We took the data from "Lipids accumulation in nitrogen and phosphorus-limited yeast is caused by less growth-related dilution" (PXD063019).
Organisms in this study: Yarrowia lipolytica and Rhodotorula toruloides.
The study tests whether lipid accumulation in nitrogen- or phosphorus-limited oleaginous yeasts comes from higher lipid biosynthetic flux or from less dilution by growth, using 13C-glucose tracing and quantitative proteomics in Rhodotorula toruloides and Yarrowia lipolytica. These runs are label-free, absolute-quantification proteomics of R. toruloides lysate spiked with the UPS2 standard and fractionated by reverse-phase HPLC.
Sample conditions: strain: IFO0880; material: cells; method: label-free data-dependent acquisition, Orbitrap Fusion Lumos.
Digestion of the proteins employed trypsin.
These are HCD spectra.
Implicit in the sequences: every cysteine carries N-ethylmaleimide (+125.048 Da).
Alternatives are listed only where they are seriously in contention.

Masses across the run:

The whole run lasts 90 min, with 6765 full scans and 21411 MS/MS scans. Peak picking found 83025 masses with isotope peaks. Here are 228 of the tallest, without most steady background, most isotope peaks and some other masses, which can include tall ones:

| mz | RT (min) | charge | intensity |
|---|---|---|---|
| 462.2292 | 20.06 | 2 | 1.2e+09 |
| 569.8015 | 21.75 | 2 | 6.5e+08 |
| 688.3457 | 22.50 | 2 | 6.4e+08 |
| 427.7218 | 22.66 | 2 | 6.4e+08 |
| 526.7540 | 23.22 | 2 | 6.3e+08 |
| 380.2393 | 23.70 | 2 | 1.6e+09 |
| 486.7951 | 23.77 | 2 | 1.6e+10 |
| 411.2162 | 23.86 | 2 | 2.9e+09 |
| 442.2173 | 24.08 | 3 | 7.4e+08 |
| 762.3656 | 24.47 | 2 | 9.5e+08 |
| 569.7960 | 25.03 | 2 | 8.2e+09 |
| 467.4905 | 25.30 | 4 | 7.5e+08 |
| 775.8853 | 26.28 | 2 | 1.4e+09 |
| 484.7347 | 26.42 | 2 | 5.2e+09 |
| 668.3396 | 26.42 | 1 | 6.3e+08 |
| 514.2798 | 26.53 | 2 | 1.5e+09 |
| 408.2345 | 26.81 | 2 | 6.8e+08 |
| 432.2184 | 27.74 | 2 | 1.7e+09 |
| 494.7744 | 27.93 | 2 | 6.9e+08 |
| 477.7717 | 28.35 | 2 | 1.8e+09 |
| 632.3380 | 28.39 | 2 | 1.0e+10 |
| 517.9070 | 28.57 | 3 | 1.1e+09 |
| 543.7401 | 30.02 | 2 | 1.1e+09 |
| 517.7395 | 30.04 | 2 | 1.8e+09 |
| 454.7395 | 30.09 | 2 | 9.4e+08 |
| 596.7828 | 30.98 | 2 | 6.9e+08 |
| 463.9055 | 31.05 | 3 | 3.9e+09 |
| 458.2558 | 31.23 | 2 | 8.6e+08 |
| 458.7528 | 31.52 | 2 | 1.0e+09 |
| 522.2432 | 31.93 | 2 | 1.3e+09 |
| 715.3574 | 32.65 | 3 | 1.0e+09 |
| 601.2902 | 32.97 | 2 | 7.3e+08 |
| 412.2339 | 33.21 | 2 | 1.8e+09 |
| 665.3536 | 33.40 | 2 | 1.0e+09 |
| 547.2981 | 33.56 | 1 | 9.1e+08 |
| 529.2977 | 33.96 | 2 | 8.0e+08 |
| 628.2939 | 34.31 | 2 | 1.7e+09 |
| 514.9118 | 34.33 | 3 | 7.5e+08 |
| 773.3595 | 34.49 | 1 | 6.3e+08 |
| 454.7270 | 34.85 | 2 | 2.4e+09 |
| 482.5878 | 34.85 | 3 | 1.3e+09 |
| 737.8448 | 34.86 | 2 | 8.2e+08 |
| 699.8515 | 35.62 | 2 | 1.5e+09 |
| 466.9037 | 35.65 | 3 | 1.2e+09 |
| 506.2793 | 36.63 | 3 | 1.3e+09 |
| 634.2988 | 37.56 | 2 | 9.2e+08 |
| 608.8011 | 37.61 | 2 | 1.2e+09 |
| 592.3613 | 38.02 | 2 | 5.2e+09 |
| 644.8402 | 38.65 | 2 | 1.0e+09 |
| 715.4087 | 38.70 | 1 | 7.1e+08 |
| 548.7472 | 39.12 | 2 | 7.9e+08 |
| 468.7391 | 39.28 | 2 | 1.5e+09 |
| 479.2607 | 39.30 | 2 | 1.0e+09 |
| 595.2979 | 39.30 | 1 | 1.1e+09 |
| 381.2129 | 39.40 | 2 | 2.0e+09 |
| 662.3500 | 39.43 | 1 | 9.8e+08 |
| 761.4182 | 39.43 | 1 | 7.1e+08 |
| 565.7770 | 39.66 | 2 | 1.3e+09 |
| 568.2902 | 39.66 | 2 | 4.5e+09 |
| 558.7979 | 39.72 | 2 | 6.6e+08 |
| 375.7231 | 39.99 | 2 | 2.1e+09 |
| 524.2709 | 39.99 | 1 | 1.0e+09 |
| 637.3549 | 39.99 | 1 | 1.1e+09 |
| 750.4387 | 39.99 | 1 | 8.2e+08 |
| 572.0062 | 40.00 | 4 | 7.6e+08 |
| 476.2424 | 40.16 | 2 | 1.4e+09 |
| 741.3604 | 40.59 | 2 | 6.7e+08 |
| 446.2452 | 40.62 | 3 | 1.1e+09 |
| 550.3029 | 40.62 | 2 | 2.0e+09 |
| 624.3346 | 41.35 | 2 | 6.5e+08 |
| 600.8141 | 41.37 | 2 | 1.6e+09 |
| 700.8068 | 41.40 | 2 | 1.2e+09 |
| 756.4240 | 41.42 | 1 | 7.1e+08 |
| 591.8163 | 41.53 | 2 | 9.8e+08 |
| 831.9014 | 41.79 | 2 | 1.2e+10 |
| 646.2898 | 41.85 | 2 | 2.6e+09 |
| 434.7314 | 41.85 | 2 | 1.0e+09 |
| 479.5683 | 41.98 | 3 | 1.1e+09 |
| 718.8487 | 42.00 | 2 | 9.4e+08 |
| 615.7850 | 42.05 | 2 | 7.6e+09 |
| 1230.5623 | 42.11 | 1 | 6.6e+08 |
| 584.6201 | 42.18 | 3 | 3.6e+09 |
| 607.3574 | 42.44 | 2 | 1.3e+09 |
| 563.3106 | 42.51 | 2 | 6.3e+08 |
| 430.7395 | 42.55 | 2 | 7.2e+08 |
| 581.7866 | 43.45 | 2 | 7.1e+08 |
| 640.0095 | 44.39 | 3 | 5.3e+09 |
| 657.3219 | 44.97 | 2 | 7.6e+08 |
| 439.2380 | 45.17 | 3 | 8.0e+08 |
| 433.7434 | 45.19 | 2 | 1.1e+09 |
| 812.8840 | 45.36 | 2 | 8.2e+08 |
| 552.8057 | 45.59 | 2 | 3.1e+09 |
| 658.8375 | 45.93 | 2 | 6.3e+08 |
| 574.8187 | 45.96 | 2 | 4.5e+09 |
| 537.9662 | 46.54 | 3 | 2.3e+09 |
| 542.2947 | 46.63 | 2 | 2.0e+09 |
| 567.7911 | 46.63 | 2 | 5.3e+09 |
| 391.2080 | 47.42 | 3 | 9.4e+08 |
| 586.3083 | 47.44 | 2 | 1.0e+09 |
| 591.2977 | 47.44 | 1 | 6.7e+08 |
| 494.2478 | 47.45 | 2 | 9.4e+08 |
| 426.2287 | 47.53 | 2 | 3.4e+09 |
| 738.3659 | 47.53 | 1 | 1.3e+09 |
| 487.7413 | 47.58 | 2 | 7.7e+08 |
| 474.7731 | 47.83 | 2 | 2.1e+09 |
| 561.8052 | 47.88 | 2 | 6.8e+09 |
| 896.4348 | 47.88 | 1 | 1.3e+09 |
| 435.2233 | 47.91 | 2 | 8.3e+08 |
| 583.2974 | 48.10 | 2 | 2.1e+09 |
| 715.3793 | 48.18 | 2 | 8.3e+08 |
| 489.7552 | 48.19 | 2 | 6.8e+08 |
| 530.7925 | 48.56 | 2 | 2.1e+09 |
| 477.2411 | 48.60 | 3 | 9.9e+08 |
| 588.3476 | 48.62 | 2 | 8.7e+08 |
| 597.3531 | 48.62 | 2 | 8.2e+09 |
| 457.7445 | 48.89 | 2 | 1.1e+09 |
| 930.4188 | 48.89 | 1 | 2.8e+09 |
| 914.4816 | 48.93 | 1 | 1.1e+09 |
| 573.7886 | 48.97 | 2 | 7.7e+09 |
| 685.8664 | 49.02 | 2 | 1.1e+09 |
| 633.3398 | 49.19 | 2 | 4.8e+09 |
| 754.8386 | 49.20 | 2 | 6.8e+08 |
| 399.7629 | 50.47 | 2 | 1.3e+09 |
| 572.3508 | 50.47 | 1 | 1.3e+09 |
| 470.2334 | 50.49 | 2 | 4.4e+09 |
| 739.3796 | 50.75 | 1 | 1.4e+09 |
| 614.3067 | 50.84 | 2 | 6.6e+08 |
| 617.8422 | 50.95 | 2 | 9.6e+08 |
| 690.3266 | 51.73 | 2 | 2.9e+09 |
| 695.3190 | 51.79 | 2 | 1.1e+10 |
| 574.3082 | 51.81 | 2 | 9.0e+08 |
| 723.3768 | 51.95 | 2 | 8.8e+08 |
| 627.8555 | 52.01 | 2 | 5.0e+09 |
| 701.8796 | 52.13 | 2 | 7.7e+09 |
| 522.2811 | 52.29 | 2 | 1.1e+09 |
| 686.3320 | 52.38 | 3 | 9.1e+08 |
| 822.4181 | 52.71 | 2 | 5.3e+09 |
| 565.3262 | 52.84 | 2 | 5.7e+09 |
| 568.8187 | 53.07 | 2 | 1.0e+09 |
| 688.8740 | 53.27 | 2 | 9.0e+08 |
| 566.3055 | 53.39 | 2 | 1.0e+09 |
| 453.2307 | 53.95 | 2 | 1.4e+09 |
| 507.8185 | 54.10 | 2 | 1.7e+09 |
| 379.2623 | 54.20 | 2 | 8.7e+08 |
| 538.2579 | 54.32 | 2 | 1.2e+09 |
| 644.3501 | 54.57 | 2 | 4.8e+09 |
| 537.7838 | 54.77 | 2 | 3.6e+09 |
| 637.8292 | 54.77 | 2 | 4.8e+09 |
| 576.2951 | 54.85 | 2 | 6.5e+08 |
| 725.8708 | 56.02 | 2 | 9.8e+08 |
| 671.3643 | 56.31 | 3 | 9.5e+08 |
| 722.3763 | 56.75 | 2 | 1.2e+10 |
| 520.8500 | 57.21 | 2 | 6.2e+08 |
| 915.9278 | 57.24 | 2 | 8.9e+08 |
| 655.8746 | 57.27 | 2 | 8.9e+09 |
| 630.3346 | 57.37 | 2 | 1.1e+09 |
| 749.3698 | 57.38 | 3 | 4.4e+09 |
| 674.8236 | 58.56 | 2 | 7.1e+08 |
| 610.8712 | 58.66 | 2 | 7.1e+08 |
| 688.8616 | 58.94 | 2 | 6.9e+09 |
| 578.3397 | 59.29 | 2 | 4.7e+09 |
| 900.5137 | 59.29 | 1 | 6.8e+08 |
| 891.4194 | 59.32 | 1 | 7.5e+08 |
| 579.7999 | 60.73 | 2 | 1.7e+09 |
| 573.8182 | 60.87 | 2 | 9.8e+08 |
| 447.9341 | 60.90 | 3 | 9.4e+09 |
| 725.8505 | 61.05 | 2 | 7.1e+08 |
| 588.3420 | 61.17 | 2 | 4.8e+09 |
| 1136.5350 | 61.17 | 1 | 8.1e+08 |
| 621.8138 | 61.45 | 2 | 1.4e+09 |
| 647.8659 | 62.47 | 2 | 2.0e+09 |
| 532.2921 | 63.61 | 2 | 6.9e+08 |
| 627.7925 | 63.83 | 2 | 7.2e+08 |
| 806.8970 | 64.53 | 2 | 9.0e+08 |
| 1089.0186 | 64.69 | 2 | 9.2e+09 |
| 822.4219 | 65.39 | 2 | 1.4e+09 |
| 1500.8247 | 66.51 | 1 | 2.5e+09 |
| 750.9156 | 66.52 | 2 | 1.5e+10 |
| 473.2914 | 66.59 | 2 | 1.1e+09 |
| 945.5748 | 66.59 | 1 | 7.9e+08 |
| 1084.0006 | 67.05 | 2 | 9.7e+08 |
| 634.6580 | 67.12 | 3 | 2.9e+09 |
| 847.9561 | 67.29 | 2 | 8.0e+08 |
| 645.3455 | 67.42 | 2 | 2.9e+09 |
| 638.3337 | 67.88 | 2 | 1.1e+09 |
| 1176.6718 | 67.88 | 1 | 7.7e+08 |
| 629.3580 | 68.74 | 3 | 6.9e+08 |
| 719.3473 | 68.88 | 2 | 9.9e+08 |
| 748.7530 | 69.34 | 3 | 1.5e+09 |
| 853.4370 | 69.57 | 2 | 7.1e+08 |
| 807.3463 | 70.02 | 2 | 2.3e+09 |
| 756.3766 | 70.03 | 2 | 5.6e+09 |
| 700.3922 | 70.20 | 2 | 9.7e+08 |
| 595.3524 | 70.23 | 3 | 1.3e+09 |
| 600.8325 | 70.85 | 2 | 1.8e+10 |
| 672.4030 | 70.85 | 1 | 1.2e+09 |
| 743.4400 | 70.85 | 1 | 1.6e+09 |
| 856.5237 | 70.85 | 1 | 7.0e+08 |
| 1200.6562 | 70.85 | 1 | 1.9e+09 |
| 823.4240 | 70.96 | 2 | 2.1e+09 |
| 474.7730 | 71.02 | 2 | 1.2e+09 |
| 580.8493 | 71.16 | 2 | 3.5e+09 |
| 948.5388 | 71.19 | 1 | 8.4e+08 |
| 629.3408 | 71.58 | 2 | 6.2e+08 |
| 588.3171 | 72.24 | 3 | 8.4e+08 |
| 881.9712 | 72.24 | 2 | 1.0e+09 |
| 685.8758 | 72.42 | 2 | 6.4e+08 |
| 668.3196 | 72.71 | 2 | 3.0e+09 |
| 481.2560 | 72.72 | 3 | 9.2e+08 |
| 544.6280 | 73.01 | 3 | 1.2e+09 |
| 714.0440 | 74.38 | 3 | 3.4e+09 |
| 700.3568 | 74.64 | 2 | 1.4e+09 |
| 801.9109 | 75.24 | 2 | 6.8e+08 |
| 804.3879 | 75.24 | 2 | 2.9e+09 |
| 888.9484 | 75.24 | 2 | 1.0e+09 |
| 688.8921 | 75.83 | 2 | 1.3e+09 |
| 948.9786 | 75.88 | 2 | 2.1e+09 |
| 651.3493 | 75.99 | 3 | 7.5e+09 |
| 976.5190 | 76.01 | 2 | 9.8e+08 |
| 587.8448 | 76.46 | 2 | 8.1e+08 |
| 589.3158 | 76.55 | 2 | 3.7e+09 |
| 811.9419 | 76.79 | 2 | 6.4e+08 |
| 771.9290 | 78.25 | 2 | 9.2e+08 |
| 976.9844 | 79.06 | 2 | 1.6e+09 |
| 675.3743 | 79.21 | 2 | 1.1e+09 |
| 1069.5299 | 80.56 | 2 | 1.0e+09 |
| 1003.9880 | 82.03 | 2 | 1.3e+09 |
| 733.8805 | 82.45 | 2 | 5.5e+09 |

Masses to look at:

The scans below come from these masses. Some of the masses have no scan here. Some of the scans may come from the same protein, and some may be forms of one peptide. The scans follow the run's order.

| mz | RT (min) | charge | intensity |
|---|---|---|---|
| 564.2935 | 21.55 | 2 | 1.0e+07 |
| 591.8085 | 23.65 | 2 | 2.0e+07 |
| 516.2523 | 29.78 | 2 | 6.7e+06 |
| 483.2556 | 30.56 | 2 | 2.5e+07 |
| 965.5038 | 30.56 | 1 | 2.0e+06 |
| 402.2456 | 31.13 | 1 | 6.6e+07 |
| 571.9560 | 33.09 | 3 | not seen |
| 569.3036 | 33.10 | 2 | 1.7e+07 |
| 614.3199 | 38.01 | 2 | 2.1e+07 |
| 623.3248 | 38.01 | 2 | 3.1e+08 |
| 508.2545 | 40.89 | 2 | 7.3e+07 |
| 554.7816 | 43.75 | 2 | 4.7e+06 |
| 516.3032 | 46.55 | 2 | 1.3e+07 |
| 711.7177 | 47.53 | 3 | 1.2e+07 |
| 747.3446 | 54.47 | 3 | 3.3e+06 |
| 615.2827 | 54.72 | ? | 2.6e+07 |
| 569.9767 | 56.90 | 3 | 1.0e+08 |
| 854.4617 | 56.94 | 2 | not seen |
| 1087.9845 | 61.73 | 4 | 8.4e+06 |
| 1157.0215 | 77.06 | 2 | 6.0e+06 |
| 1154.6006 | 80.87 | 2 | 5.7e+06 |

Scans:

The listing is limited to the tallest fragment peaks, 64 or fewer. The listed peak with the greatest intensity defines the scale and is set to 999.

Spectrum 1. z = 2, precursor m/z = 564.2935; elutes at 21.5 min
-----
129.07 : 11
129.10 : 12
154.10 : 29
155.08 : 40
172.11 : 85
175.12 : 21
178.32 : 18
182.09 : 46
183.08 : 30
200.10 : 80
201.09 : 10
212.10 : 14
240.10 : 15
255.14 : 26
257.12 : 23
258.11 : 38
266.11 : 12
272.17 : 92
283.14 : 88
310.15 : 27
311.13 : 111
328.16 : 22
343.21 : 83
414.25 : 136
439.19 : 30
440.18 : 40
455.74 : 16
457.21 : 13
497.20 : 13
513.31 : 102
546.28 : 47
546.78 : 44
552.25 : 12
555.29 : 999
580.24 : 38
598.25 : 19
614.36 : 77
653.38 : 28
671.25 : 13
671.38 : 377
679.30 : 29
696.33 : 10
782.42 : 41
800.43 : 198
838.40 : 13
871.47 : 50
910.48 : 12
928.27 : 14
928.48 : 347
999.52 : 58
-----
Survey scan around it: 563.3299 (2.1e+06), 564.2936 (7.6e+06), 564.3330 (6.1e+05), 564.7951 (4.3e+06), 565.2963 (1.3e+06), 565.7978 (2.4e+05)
Candidates, best first:
1. QAGAEGTVAAPR, 0.99
Protein: Nuclear transcription factor Y subunit B-1 (FGENESH: predicted gene_3.631, A0A0K3C9B9)
Identified fragments: 175.12 (y1), 272.17 (y2), 343.21 (y3), 414.25 (y4), 513.31 (y5), 614.36 (y6), 671.38 (y7), 800.43 (y8), 871.47 (y9), 928.48 (y10), 999.52 (y11), 200.10 (b2), 257.12 (b3), 328.16 (b4), 457.21 (b5), 255.14 (y2-NH3), 653.38 (y7-H2O), 782.42 (y8-H2O), 910.48 (y10-H2O), 455.74 (y10-H2O(2+)), 182.09 (b2-H2O), 183.08 (b2-NH3), 240.10 (b3-NH3), 310.15 (b4-H2O), 311.13 (b4-NH3), 439.19 (b5-H2O), 440.18 (b5-NH3), 497.20 (b6-NH3), 598.25 (b7-NH3), 696.33 (b8-H2O), 838.40 (b10-H2O), 172.11 (a2), 555.29 (precursor-H2O(2+)), 129.07 (internal AG), 201.09 (internal AE), 258.11 (internal GAE)

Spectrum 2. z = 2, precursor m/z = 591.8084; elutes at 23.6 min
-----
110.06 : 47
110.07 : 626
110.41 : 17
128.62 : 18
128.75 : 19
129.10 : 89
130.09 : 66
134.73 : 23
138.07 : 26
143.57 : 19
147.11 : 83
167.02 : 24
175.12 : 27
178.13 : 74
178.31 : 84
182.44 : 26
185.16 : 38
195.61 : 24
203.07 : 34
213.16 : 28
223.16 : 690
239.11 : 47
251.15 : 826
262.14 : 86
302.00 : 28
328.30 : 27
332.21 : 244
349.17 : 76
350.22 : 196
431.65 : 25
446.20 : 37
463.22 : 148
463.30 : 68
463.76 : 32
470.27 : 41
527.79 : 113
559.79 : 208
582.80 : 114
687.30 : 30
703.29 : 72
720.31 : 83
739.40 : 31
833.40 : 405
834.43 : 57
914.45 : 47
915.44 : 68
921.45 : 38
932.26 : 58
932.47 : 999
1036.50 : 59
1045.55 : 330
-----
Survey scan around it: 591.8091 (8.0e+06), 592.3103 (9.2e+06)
Candidates, best first:
1. HLVLQENSDK, 0.99
Protein: RHTO0S14e05050g1_1 (RHTO0S_14e05050g, A0A061BKK6)
Identified fragments: 147.11 (y1), 262.14 (y2), 349.17 (y3), 463.22 (y4), 720.31 (y6), 833.40 (y7), 932.47 (y8), 1045.55 (y9), 251.15 (b2), 350.22 (b3), 463.30 (b4), 1036.50 (b9), 129.10 (y1-H2O), 130.09 (y1-NH3), 703.29 (y6-NH3), 915.44 (y8-NH3), 332.21 (b3-H2O), 223.16 (a2), 582.80 (precursor-H2O(2+)), 185.16 (internal LV-CO), 203.07 (internal SD), 213.16 (internal LV), 110.07 (imm. H)

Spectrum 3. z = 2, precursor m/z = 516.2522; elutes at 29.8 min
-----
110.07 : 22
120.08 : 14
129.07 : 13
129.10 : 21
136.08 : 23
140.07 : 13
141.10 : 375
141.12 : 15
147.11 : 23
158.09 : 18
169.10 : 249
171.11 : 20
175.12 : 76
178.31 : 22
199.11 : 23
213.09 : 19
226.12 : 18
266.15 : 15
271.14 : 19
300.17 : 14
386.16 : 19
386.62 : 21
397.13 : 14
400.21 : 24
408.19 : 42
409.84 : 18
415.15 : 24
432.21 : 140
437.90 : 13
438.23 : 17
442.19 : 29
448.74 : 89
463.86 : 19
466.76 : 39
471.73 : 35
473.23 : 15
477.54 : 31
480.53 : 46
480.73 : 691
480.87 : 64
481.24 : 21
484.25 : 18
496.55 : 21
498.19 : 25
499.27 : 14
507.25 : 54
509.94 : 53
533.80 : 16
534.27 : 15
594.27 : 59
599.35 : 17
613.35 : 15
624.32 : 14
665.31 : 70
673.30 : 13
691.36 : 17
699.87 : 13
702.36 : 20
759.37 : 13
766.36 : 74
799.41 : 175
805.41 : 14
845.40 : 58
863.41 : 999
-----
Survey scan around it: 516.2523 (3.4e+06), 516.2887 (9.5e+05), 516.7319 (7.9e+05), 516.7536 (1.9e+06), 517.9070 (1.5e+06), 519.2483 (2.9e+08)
Candidates, best first:
1. APPTAWGM(ox)GK, 0.99
Protein: Small ribosomal subunit protein mS23 (FGENESH: predicted gene_2.537, A0A0K3CA25)
Identified fragments: 147.11 (y1), 408.19 (y4), 594.27 (y5), 665.31 (y6), 766.36 (y7), 863.41 (y8), 432.21 (y8(2+)), 480.73 (y9(2+)), 169.10 (b2), 266.15 (b3), 438.23 (b5), 129.10 (y1-H2O), 702.36 (y7-CH4SO), 799.41 (y8-CH4SO), 845.40 (y8-H2O), 400.21 (y8-CH4SO(2+)), 448.74 (y9-CH4SO(2+)), 471.73 (y9-H2O(2+)), 141.10 (a2), 484.25 (precursor-CH4SO(2+)), 507.25 (precursor-H2O(2+)), 171.11 (internal PT-CO), 199.11 (internal PT)

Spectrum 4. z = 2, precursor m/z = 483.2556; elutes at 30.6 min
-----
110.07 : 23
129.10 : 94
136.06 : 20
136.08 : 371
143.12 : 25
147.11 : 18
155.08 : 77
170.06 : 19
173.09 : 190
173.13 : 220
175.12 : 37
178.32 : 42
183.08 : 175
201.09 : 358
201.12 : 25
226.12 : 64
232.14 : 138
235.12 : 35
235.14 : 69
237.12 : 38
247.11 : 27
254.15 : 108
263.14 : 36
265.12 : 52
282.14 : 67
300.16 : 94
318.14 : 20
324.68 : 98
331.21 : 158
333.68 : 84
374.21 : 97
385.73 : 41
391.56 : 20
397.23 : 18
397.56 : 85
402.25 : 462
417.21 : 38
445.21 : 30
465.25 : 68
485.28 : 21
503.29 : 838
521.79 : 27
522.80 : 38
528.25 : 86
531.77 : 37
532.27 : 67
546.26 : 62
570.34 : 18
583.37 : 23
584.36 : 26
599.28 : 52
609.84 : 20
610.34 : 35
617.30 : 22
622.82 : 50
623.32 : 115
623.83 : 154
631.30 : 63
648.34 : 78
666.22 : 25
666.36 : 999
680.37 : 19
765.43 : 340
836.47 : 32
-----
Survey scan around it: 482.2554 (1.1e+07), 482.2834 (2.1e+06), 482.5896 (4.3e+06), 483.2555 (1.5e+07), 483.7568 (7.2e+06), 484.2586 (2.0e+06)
Candidates, best first:
1. EAVYTAVGR, 0.99
Protein: BY PROTMAP: gi|647394802|emb|CDR36036.1| RHTO0S01e12772g1_1 [Rhodosporidium toruloides] (FGENESH: predicted gene_2.339, A0A0K3C6M6)
Identified fragments: 175.12 (y1), 232.14 (y2), 331.21 (y3), 402.25 (y4), 503.29 (y5), 666.36 (y6), 333.68 (y6(2+)), 765.43 (y7), 836.47 (y8), 201.09 (b2), 300.16 (b3), 485.28 (y5-H2O), 648.34 (y6-H2O), 324.68 (y6-H2O(2+)), 374.21 (y7-H2O(2+)), 183.08 (b2-H2O), 282.14 (b3-H2O), 445.21 (b4-H2O), 546.26 (b5-H2O), 617.30 (b6-H2O), 173.09 (a2), 235.14 (internal VY-CO), 237.12 (internal YT-CO), 247.11 (internal YT-H2O), 263.14 (internal VY), 265.12 (internal YT), 136.08 (imm. Y)

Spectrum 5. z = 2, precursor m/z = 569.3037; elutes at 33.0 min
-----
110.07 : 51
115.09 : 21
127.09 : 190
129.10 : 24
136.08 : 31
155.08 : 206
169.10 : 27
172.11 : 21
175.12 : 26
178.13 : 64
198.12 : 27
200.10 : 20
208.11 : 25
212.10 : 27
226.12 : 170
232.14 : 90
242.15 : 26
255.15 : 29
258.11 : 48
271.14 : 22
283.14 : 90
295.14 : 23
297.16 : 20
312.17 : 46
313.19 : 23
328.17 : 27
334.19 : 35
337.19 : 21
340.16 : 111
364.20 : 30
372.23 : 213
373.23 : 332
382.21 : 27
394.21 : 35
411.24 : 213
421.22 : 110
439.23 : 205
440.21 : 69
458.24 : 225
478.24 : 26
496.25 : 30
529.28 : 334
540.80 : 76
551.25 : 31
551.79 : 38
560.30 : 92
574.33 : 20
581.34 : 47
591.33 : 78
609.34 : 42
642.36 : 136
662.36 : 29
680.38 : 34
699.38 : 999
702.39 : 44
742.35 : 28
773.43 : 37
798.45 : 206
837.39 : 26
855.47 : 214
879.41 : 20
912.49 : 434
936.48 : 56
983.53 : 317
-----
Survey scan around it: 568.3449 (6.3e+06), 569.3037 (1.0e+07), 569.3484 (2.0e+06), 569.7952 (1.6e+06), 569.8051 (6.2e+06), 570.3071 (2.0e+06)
Candidates, best first:
1. GPAGGVGIAPEGR, 0.99
Protein: ubiquitinyl hydrolase 1 (AAT19DRAFT_12059, A0A2T0AF48)
Identified fragments: 175.12 (y1), 232.14 (y2), 458.24 (y4), 529.28 (y5), 642.36 (y6), 699.38 (y7), 798.45 (y8), 855.47 (y9), 912.49 (y10), 983.53 (y11), 540.80 (y12(2+)), 155.08 (b2), 226.12 (b3), 283.14 (b4), 340.16 (b5), 439.23 (b6), 496.25 (b7), 609.34 (b8), 680.38 (b9), 208.11 (b3-H2O), 421.22 (b6-H2O), 478.24 (b7-H2O), 591.33 (b8-H2O), 662.36 (b9-H2O), 127.09 (a2), 198.12 (a3), 255.15 (a4), 312.17 (a5), 411.24 (a6), 581.34 (a8), 560.30 (precursor-H2O(2+)), 169.10 (internal PA), 242.15 (internal GIA), 271.14 (internal GGVG), 382.21 (internal PAGGV)

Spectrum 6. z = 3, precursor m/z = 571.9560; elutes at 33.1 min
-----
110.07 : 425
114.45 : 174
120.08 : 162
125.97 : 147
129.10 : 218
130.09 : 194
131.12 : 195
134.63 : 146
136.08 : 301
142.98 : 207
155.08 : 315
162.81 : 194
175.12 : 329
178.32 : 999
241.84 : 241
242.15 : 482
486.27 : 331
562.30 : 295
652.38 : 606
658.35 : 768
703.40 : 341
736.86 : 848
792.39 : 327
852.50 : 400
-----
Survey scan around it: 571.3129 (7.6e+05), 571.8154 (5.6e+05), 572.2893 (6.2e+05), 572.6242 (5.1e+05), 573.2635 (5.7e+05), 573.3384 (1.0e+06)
Candidates, best first: none found

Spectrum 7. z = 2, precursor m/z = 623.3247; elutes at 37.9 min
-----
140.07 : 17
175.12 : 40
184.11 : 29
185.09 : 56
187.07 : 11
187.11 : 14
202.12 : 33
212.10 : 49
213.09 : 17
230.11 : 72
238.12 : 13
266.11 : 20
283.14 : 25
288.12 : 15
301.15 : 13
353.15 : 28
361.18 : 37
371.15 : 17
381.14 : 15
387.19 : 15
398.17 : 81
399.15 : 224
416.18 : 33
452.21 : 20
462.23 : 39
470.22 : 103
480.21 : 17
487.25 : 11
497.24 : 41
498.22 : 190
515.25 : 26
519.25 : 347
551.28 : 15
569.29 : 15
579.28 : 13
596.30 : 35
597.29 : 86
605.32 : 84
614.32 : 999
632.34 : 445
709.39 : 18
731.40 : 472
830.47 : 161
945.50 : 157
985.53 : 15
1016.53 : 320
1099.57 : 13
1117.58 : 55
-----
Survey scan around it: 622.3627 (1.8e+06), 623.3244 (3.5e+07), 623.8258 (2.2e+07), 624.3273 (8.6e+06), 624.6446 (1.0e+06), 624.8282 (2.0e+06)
Candidates, best first:
1. QTADVVLGTGER, 0.99
Protein: FGENESH: predicted gene_11.83 protein (FGENESH: predicted gene_11.83, A0A0K3CR97)
Identified fragments: 175.12 (y1), 361.18 (y3), 462.23 (y4), 519.25 (y5), 632.34 (y6), 731.40 (y7), 830.47 (y8), 945.50 (y9), 1016.53 (y10), 1117.58 (y11), 230.11 (b2), 301.15 (b3), 416.18 (b4), 515.25 (b5), 614.32 (b6), 1099.57 (y11-H2O), 212.10 (b2-H2O), 213.09 (b2-NH3), 283.14 (b3-H2O), 398.17 (b4-H2O), 399.15 (b4-NH3), 497.24 (b5-H2O), 498.22 (b5-NH3), 596.30 (b6-H2O), 597.29 (b6-NH3), 709.39 (b7-H2O), 202.12 (a2), 487.25 (a5), 187.07 (internal AD), 288.12 (internal TAD), 387.19 (internal TADV)

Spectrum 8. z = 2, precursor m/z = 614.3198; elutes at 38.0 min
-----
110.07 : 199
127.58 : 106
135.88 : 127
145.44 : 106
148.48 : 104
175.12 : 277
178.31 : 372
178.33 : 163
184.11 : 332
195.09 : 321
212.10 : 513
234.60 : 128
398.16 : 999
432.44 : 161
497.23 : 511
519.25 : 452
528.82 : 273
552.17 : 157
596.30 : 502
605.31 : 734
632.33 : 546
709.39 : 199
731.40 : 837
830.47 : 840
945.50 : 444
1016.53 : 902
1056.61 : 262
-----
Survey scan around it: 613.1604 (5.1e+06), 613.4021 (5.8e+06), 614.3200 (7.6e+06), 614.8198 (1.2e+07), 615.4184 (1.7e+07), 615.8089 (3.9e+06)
Compared with scan 7, this peptide measures about 18.01 Da lighter. Shared peaks include scan 7's y1, y5, y6, y7, y8, y9 and y10. Moved by the same mass: scan 7's b2 to 212.10, b4 to 398.16, b5 to 497.23, b6 to 596.30.
Candidates, best first:
1. QT(-h2o)ADVVLGTGER, 0.85
Protein: FGENESH: predicted gene_11.83 protein (FGENESH: predicted gene_11.83, A0A0K3CR97)
Identified fragments: 175.12 (y1), 519.25 (y5), 632.33 (y6), 731.40 (y7), 830.47 (y8), 945.50 (y9), 1016.53 (y10), 212.10 (b2), 398.16 (b4), 497.23 (b5), 596.30 (b6), 709.39 (b7), 184.11 (a2), 605.31 (precursor-H2O(2+))

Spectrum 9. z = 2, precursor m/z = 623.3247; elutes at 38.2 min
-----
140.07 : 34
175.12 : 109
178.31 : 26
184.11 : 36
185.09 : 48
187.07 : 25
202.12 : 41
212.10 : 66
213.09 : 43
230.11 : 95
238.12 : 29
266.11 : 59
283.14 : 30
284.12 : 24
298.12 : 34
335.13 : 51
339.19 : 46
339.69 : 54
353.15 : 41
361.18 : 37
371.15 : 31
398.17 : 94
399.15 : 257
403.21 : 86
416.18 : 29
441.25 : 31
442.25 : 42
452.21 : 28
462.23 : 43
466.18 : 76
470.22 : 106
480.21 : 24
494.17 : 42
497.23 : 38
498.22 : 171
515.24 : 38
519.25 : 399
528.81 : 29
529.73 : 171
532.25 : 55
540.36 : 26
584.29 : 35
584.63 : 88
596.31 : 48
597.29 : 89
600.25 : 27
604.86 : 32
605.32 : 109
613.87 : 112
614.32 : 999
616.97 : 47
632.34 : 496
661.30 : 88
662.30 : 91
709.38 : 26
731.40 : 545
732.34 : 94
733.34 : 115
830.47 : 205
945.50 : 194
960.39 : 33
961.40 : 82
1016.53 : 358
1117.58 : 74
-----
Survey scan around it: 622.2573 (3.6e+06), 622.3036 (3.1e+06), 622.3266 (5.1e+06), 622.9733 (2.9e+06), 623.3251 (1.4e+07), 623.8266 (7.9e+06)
The same precursor as scan 7 and at about the same time. Shared peaks include that scan's y4, y5, y6, y7, y8, y9, y10 and y11.
Candidates, best first:
1. QTADVVLGTGER, 0.99
Protein: FGENESH: predicted gene_11.83 protein (FGENESH: predicted gene_11.83, A0A0K3CR97)
Identified fragments: 175.12 (y1), 361.18 (y3), 462.23 (y4), 519.25 (y5), 632.34 (y6), 731.40 (y7), 830.47 (y8), 945.50 (y9), 1016.53 (y10), 1117.58 (y11), 230.11 (b2), 416.18 (b4), 515.24 (b5), 614.32 (b6), 212.10 (b2-H2O), 213.09 (b2-NH3), 283.14 (b3-H2O), 284.12 (b3-NH3), 398.17 (b4-H2O), 399.15 (b4-NH3), 497.23 (b5-H2O), 498.22 (b5-NH3), 596.31 (b6-H2O), 597.29 (b6-NH3), 709.38 (b7-H2O), 202.12 (a2), 187.07 (internal AD)

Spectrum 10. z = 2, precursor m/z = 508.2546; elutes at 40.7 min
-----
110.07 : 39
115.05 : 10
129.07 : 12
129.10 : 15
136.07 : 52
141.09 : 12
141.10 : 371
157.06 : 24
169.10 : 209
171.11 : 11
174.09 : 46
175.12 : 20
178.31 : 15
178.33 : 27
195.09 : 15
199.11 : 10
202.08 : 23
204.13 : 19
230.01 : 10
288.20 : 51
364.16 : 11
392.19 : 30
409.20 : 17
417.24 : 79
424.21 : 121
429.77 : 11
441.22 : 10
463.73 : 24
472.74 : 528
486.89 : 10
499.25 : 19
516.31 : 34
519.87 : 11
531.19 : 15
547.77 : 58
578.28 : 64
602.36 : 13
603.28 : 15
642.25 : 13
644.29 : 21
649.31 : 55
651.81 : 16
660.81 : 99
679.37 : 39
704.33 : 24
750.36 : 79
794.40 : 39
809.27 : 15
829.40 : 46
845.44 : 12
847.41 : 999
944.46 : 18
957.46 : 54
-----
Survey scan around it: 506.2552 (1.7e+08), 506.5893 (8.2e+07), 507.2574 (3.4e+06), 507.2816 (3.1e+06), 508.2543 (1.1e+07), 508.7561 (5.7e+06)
Relative to scan 3, the neutral mass is about 16.00 Da lighter. Shared peaks include that scan's b2. Moved by the same mass: scan 3's y4 to 392.19, y5 to 578.28, y6 to 649.31, y7 to 750.36, y8 to 847.41.
Candidates, best first:
1. APPTAWGMGK, 0.99
Protein: Small ribosomal subunit protein mS23 (FGENESH: predicted gene_2.537, A0A0K3CA25)
Identified fragments: 204.13 (y2), 392.19 (y4), 578.28 (y5), 649.31 (y6), 750.36 (y7), 847.41 (y8), 424.21 (y8(2+)), 944.46 (y9), 472.74 (y9(2+)), 169.10 (b2), 129.10 (y1-H2O), 829.40 (y8-H2O), 463.73 (y9-H2O(2+)), 141.10 (a2), 499.25 (precursor-H2O(2+)), 171.11 (internal PT-CO), 199.11 (internal PT), 644.29 (internal PTAWGM)

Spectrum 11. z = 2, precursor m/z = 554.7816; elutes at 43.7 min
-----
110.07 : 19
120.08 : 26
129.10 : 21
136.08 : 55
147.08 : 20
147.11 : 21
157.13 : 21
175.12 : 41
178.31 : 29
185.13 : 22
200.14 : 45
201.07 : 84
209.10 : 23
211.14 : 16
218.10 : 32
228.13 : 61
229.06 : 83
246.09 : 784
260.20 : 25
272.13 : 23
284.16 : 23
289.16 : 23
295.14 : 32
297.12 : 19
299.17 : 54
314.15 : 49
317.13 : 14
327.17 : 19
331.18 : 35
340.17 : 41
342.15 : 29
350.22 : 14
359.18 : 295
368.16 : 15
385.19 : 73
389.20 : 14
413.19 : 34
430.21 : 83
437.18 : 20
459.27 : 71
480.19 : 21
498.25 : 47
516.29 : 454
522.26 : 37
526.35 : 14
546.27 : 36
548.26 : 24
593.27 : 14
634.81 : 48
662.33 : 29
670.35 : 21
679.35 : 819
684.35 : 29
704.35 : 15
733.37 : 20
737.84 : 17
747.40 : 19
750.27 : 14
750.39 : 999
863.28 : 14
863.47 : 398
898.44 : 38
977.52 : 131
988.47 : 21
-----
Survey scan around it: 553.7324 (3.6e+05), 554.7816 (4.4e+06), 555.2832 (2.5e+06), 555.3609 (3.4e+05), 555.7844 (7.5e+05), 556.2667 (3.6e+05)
Candidates, best first:
1. MNIAYGGINR, 0.99
Protein: RHTO0S09e07338g1_1 (RHTO0S_09e07338g, A0A061B596)
Identified fragments: 175.12 (y1), 289.16 (y2), 459.27 (y4), 516.29 (y5), 679.35 (y6), 750.39 (y7), 863.47 (y8), 977.52 (y9), 246.09 (b2), 359.18 (b3), 430.21 (b4), 593.27 (b5), 272.13 (y2-NH3), 662.33 (y6-NH3), 229.06 (b2-NH3), 342.15 (b3-NH3), 413.19 (b4-NH3), 218.10 (a2), 331.18 (a3), 546.27 (precursor-NH3(2+)), 157.13 (internal IA-CO), 185.13 (internal IA), 200.14 (internal NI-CO), 228.13 (internal NI), 299.17 (internal NIA), 136.08 (imm. Y)

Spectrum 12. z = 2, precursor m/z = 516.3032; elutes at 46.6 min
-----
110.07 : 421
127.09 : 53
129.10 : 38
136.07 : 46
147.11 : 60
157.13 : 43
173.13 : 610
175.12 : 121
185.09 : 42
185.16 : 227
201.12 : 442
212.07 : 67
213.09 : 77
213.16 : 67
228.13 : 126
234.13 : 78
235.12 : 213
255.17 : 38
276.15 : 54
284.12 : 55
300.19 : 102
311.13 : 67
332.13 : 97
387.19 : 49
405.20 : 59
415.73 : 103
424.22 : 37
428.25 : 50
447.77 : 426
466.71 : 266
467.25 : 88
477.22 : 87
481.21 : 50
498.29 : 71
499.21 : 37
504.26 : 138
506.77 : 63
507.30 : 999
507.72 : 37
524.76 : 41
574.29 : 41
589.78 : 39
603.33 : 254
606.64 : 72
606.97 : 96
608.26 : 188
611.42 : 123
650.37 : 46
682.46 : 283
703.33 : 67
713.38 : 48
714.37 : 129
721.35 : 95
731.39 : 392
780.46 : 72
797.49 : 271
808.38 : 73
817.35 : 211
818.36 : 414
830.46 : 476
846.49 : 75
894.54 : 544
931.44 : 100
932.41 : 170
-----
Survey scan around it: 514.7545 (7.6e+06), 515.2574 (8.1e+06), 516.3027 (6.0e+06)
Candidates, best first:
1. HPDAPLLLR, 0.85
Protein: Proteophosphoglycan ppg4 (FGENESH: predicted gene_2.182, A0A0K3C925)
Identified fragments: 175.12 (y1), 611.42 (y5), 682.46 (y6), 797.49 (y7), 894.54 (y8), 447.77 (y8(2+)), 235.12 (b2), 780.46 (y7-NH3), 332.13 (b3-H2O), 507.30 (precursor-H2O(2+)), 284.12 (internal PDA), 110.07 (imm. H)

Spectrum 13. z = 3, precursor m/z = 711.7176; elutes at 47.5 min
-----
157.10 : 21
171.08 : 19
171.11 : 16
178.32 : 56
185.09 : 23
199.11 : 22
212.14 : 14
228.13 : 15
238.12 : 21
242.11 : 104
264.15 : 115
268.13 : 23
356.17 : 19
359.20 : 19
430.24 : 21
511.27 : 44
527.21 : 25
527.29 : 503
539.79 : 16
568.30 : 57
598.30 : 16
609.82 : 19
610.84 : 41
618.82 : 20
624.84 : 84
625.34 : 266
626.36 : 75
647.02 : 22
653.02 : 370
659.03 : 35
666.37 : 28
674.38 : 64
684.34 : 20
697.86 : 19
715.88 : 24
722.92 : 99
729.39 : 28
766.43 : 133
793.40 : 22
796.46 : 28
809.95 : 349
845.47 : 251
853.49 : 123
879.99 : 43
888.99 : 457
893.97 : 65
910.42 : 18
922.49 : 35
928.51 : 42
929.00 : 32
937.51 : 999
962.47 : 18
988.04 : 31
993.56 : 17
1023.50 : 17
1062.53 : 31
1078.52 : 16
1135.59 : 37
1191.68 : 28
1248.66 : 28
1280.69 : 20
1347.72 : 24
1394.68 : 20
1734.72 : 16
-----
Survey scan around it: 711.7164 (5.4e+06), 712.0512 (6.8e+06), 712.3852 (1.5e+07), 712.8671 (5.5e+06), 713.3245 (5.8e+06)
Candidates, best first:
1. ASTPSASSPRPAAVGGLVPASPR, 0.99
Protein: Proteophosphoglycan 5 (AAT19DRAFT_13026, A0A2T0ADD9)
Identified fragments: 359.20 (y3), 430.24 (y4), 527.29 (y5), 264.15 (y5(2+)), 626.36 (y6), 796.46 (y8), 853.49 (y9), 1191.68 (y13), 722.92 (y15(2+)), 766.43 (y16(2+)), 809.95 (y17(2+)), 845.47 (y18(2+)), 888.99 (y19(2+)), 937.51 (y20(2+)), 625.34 (y20(3+)), 988.04 (y21(2+)), 659.03 (y21(3+)), 697.86 (b16(2+)), 879.99 (y19-H2O(2+)), 928.51 (y20-H2O(2+)), 929.00 (y20-NH3(2+)), 242.11 (b3-H2O), 922.49 (b21-H2O(2+)), 157.10 (internal VG), 171.11 (internal AV), 185.09 (internal PS), 199.11 (internal TP), 228.13 (internal AVG)

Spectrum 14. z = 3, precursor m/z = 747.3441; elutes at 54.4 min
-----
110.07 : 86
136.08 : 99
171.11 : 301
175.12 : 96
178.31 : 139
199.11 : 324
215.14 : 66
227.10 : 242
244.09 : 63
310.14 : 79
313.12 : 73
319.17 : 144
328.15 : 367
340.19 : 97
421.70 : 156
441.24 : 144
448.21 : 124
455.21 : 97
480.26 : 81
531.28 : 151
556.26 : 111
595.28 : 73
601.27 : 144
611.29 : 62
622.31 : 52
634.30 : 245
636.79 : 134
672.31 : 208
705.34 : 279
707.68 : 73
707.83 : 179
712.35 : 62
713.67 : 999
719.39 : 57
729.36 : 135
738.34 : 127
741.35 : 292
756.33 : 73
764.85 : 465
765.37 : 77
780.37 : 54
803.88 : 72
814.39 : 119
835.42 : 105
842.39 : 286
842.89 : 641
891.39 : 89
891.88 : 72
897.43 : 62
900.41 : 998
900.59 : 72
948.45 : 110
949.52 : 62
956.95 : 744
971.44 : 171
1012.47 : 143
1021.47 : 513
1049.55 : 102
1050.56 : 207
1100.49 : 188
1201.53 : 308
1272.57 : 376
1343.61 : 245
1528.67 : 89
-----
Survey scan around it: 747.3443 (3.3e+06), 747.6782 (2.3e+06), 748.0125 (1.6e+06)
Candidates, best first:
1. TPELDGVNAAATEEHAWEGSR, 0.99
Protein: Glycosyl hydrolase family 85-domain containing protein (FGENESH: predicted gene_5.248, A0A0K3CE42)
Identified fragments: 175.12 (y1), 319.17 (y3), 448.21 (y4), 634.30 (y5), 705.34 (y6), 842.39 (y7), 421.70 (y7(2+)), 971.44 (y8), 1100.49 (y9), 1201.53 (y10), 601.27 (y10(2+)), 1272.57 (y11), 636.79 (y11(2+)), 1343.61 (y12), 672.31 (y12(2+)), 707.83 (y13(2+)), 1528.67 (y14), 764.85 (y14(2+)), 814.39 (y15(2+)), 842.89 (y16(2+)), 900.41 (y17(2+)), 956.95 (y18(2+)), 1021.47 (y19(2+)), 713.67 (y20(3+)), 199.11 (b2), 328.15 (b3), 441.24 (b4), 556.26 (b5), 712.35 (b7), 897.43 (b9), 803.88 (b16(2+)), 756.33 (y14-NH3(2+)), 891.39 (y17-H2O(2+)), 1012.47 (y19-H2O(2+)), 310.14 (b3-H2O), 595.28 (b6-H2O), 171.11 (a2), 741.35 (precursor-H2O(3+)), 227.10 (internal PE), 340.19 (internal PEL), 455.21 (internal PELD), 110.07 (imm. H)

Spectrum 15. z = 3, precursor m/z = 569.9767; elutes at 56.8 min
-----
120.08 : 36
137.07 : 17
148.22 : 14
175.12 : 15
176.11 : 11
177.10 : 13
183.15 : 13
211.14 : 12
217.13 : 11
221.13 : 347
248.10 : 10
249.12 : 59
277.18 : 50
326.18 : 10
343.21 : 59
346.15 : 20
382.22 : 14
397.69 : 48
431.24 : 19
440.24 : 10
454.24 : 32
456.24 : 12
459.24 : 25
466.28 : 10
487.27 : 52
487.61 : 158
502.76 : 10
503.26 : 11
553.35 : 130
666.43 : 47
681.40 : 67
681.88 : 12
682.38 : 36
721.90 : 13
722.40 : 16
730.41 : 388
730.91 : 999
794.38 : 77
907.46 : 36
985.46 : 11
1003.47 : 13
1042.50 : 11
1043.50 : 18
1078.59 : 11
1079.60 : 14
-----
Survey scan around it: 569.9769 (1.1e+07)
Candidates, best first:
1. TFPQRPEADLPLPAR, 0.99
Protein: Small ribosomal subunit protein mS23 (FGENESH: predicted gene_2.537, A0A0K3CA25)
Identified fragments: 175.12 (y1), 343.21 (y3), 553.35 (y5), 277.18 (y5(2+)), 666.43 (y6), 1078.59 (y10), 681.88 (y12(2+)), 730.41 (y13(2+)), 487.27 (y13(3+)), 249.12 (b2), 1042.50 (b9), 326.18 (y3-NH3), 221.13 (a2), 183.15 (internal LP-CO), 211.14 (internal LP), 382.22 (internal PQR), 120.08 (imm. F), 1079.60 (y10 M+1)

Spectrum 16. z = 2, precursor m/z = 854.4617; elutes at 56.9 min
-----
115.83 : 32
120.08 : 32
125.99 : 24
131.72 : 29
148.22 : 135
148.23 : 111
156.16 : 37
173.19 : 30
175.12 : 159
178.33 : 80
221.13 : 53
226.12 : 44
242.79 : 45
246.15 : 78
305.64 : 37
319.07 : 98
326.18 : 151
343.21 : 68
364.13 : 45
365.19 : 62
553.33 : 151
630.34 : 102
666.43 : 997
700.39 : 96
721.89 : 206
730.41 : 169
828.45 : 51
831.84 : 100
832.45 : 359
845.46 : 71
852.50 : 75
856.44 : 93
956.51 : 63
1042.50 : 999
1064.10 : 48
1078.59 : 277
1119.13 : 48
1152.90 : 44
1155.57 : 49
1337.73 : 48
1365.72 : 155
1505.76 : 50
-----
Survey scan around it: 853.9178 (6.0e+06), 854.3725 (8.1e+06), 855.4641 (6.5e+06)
Same neutral mass as scan 15, at another charge and at about the same time. Shared peaks include scan 15's b9, y1, y3, y6, y10 and y13(2+).
Candidates, best first:
1. TFPQRPEADLPLPAR, 0.99
Protein: Small ribosomal subunit protein mS23 (FGENESH: predicted gene_2.537, A0A0K3CA25)
Identified fragments: 175.12 (y1), 246.15 (y2), 343.21 (y3), 666.43 (y6), 852.50 (y8), 1078.59 (y10), 730.41 (y13(2+)), 630.34 (b5), 856.44 (b7), 1042.50 (b9), 1365.72 (b12), 326.18 (y3-NH3), 721.89 (y13-NH3(2+)), 221.13 (a2), 1337.73 (a12), 845.46 (precursor-H2O(2+)), 226.12 (internal PQ), 120.08 (imm. F)

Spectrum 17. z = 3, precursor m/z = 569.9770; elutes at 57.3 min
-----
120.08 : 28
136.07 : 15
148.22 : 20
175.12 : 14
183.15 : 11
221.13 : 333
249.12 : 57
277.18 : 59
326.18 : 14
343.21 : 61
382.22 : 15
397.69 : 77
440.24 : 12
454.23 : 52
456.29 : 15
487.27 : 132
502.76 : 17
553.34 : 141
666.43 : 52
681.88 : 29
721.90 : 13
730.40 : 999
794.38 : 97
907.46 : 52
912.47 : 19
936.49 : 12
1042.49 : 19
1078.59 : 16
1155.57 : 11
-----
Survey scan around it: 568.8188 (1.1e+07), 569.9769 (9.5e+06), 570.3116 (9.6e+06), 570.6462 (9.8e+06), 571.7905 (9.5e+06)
The same neutral mass as scan 16, at another charge and at about the same time. Shared peaks include that scan's b9, y1, y3, y6, y10 and y13(2+).
Candidates, best first:
1. TFPQRPEADLPLPAR, 0.99
Protein: Small ribosomal subunit protein mS23 (FGENESH: predicted gene_2.537, A0A0K3CA25)
Identified fragments: 175.12 (y1), 343.21 (y3), 456.29 (y4), 553.34 (y5), 277.18 (y5(2+)), 666.43 (y6), 1078.59 (y10), 681.88 (y12(2+)), 730.40 (y13(2+)), 487.27 (y13(3+)), 249.12 (b2), 1042.49 (b9), 1155.57 (b10), 326.18 (y3-NH3), 721.90 (y13-NH3(2+)), 221.13 (a2), 382.22 (internal PQR), 120.08 (imm. F)

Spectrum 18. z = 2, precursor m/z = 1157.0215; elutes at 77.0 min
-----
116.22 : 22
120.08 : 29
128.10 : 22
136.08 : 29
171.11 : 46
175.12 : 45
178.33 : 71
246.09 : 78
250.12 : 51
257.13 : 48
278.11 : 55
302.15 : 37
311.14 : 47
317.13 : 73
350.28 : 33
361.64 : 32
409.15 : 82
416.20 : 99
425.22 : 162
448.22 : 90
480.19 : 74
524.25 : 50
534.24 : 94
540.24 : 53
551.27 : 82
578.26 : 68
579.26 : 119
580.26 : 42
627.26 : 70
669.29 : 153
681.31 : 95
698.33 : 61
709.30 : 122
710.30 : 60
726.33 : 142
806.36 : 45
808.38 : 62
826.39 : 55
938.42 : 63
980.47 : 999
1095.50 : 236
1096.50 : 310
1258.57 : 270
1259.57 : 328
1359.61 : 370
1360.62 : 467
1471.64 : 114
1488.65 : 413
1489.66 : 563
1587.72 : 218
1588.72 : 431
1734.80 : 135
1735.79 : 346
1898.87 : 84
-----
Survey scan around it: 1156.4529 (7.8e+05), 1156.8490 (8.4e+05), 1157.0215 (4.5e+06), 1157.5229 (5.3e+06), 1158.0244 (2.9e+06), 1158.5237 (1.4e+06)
Candidates, best first:
1. VAMNYFVETYDPTIEDSYR, 0.99
Protein: small monomeric GTPase (AAT19DRAFT_11704, A0A061AMD2)
Identified fragments: 175.12 (y1), 425.22 (y3), 540.24 (y4), 669.29 (y5), 980.47 (y8), 1095.50 (y9), 1258.57 (y10), 1359.61 (y11), 1488.65 (y12), 1587.72 (y13), 1734.80 (y14), 171.11 (b2), 302.15 (b3), 416.20 (b4), 579.26 (b5), 726.33 (b6), 1471.64 (y12-NH3), 709.30 (b6-NH3), 808.38 (b7-NH3), 551.27 (a5), 246.09 (internal MN), 250.12 (internal NY-CO), 278.11 (internal NY), 311.14 (internal YF), 317.13 (internal AMN), 409.15 (internal MNY), 480.19 (internal AMNY), 524.25 (internal NYFV), 120.08 (imm. F), 136.08 (imm. Y), 1096.50 (y9 M+1), 1259.57 (y10 M+1), 1360.62 (y11 M+1), 1489.66 (y12 M+1)

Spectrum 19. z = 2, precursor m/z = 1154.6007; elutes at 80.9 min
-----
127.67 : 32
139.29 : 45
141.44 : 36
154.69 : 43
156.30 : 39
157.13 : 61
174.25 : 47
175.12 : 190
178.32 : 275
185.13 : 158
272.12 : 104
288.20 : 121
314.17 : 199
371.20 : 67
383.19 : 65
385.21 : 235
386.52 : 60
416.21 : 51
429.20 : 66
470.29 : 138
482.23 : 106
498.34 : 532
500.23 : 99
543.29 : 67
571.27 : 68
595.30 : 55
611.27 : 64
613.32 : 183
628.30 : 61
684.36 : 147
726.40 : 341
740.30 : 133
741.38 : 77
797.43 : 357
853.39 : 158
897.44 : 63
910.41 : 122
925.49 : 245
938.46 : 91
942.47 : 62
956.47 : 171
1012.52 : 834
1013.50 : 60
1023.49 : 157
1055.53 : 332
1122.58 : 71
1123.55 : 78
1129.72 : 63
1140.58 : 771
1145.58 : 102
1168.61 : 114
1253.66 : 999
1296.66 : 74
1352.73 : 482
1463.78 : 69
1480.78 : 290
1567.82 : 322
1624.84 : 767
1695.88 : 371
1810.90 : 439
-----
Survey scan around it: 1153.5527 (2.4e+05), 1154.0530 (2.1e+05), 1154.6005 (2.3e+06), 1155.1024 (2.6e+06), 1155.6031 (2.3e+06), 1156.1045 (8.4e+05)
Candidates, best first:
1. LAEALDAGSQVLQSQACPIIR, 0.99
Protein: BY PROTMAP: gi|647394802|emb|CDR36036.1| RHTO0S01e12772g1_1 [Rhodosporidium toruloides] (FGENESH: predicted gene_2.339, A0A0K3C6M6)
Identified fragments: 175.12 (y1), 288.20 (y2), 498.34 (y4), 726.40 (y5), 797.43 (y6), 925.49 (y7), 1012.52 (y8), 1140.58 (y9), 1253.66 (y10), 1352.73 (y11), 1480.78 (y12), 1567.82 (y13), 1624.84 (y14), 1695.88 (y15), 1810.90 (y16), 185.13 (b2), 314.17 (b3), 385.21 (b4), 613.32 (b6), 684.36 (b7), 741.38 (b8), 956.47 (b10), 1055.53 (b11), 1168.61 (b12), 1123.55 (y9-NH3), 897.44 (y16-NH3(2+)), 595.30 (b6-H2O), 938.46 (b10-H2O), 157.13 (a2), 272.12 (internal AEA), 429.20 (internal EALD)

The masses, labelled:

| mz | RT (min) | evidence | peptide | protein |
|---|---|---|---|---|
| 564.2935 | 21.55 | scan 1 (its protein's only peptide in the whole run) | QAGAEGTVAAPR | Nuclear transcription factor Y subunit B-1 (A0A0K3C9B9) (rests on one peptide) |
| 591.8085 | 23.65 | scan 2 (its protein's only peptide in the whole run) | HLVLQENSDK | RHTO0S14e05050g1_1 (A0A061BKK6) (rests on one peptide) |
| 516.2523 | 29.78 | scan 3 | APPTAWGM(ox)GK | Small ribosomal subunit protein mS23 (A0A0K3CA25) |
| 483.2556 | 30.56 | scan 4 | EAVYTAVGR | BY PROTMAP: gi|647394802|emb|CDR36036.1| RHTO0S01e12772g1_1 [Rhodosporidium toruloides] (A0A0K3C6M6) |
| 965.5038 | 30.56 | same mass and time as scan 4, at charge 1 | EAVYTAVGR | BY PROTMAP: gi|647394802|emb|CDR36036.1| RHTO0S01e12772g1_1 [Rhodosporidium toruloides] (A0A0K3C6M6) |
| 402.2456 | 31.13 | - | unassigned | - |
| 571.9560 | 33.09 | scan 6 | unassigned | - |
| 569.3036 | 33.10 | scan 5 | GPAGGVGIAPEGR | ubiquitinyl hydrolase 1 (A0A2T0AF48) |
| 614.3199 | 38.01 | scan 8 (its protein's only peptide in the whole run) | QT(-h2o)ADVVLGTGER | FGENESH: predicted gene_11.83 protein (A0A0K3CR97) (rests on one peptide) |
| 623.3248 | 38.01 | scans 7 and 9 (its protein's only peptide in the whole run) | QTADVVLGTGER | FGENESH: predicted gene_11.83 protein (A0A0K3CR97) (rests on one peptide) |
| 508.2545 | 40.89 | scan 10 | APPTAWGMGK | Small ribosomal subunit protein mS23 (A0A0K3CA25) |
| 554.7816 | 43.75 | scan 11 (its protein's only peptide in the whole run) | MNIAYGGINR | RHTO0S09e07338g1_1 (A0A061B596) (rests on one peptide) |
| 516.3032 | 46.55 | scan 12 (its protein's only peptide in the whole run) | HPDAPLLLR | Proteophosphoglycan ppg4 (A0A0K3C925) (rests on one peptide) |
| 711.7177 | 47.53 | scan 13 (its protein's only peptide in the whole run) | ASTPSASSPRPAAVGGLVPASPR | Proteophosphoglycan 5 (A0A2T0ADD9) (rests on one peptide) |
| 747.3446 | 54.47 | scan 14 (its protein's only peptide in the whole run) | TPELDGVNAAATEEHAWEGSR | Glycosyl hydrolase family 85-domain containing protein (A0A0K3CE42) (rests on one peptide) |
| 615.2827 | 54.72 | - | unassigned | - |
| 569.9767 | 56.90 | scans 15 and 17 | TFPQRPEADLPLPAR | Small ribosomal subunit protein mS23 (A0A0K3CA25) |
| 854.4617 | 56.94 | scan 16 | TFPQRPEADLPLPAR | Small ribosomal subunit protein mS23 (A0A0K3CA25) |
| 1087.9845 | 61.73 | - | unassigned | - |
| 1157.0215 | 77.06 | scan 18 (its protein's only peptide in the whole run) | VAMNYFVETYDPTIEDSYR | small monomeric GTPase (A0A061AMD2) (rests on one peptide) |
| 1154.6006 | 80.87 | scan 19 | LAEALDAGSQVLQSQACPIIR | BY PROTMAP: gi|647394802|emb|CDR36036.1| RHTO0S01e12772g1_1 [Rhodosporidium toruloides] (A0A0K3C6M6) |

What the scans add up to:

- Scans 3, 10, 15, 16 and 17: 2 peptides of Small ribosomal subunit protein mS23 (FGENESH: predicted gene_2.537, A0A0K3CA25). These scans cover residues 46-60 and 109-118 of its 338 residues.
- Scans 4 and 19: 2 peptides of BY PROTMAP: gi|647394802|emb|CDR36036.1| RHTO0S01e12772g1_1 [Rhodosporidium toruloides] (FGENESH: predicted gene_2.339, A0A0K3C6M6). These scans cover residues 463-471 and 643-663 of its 993 residues.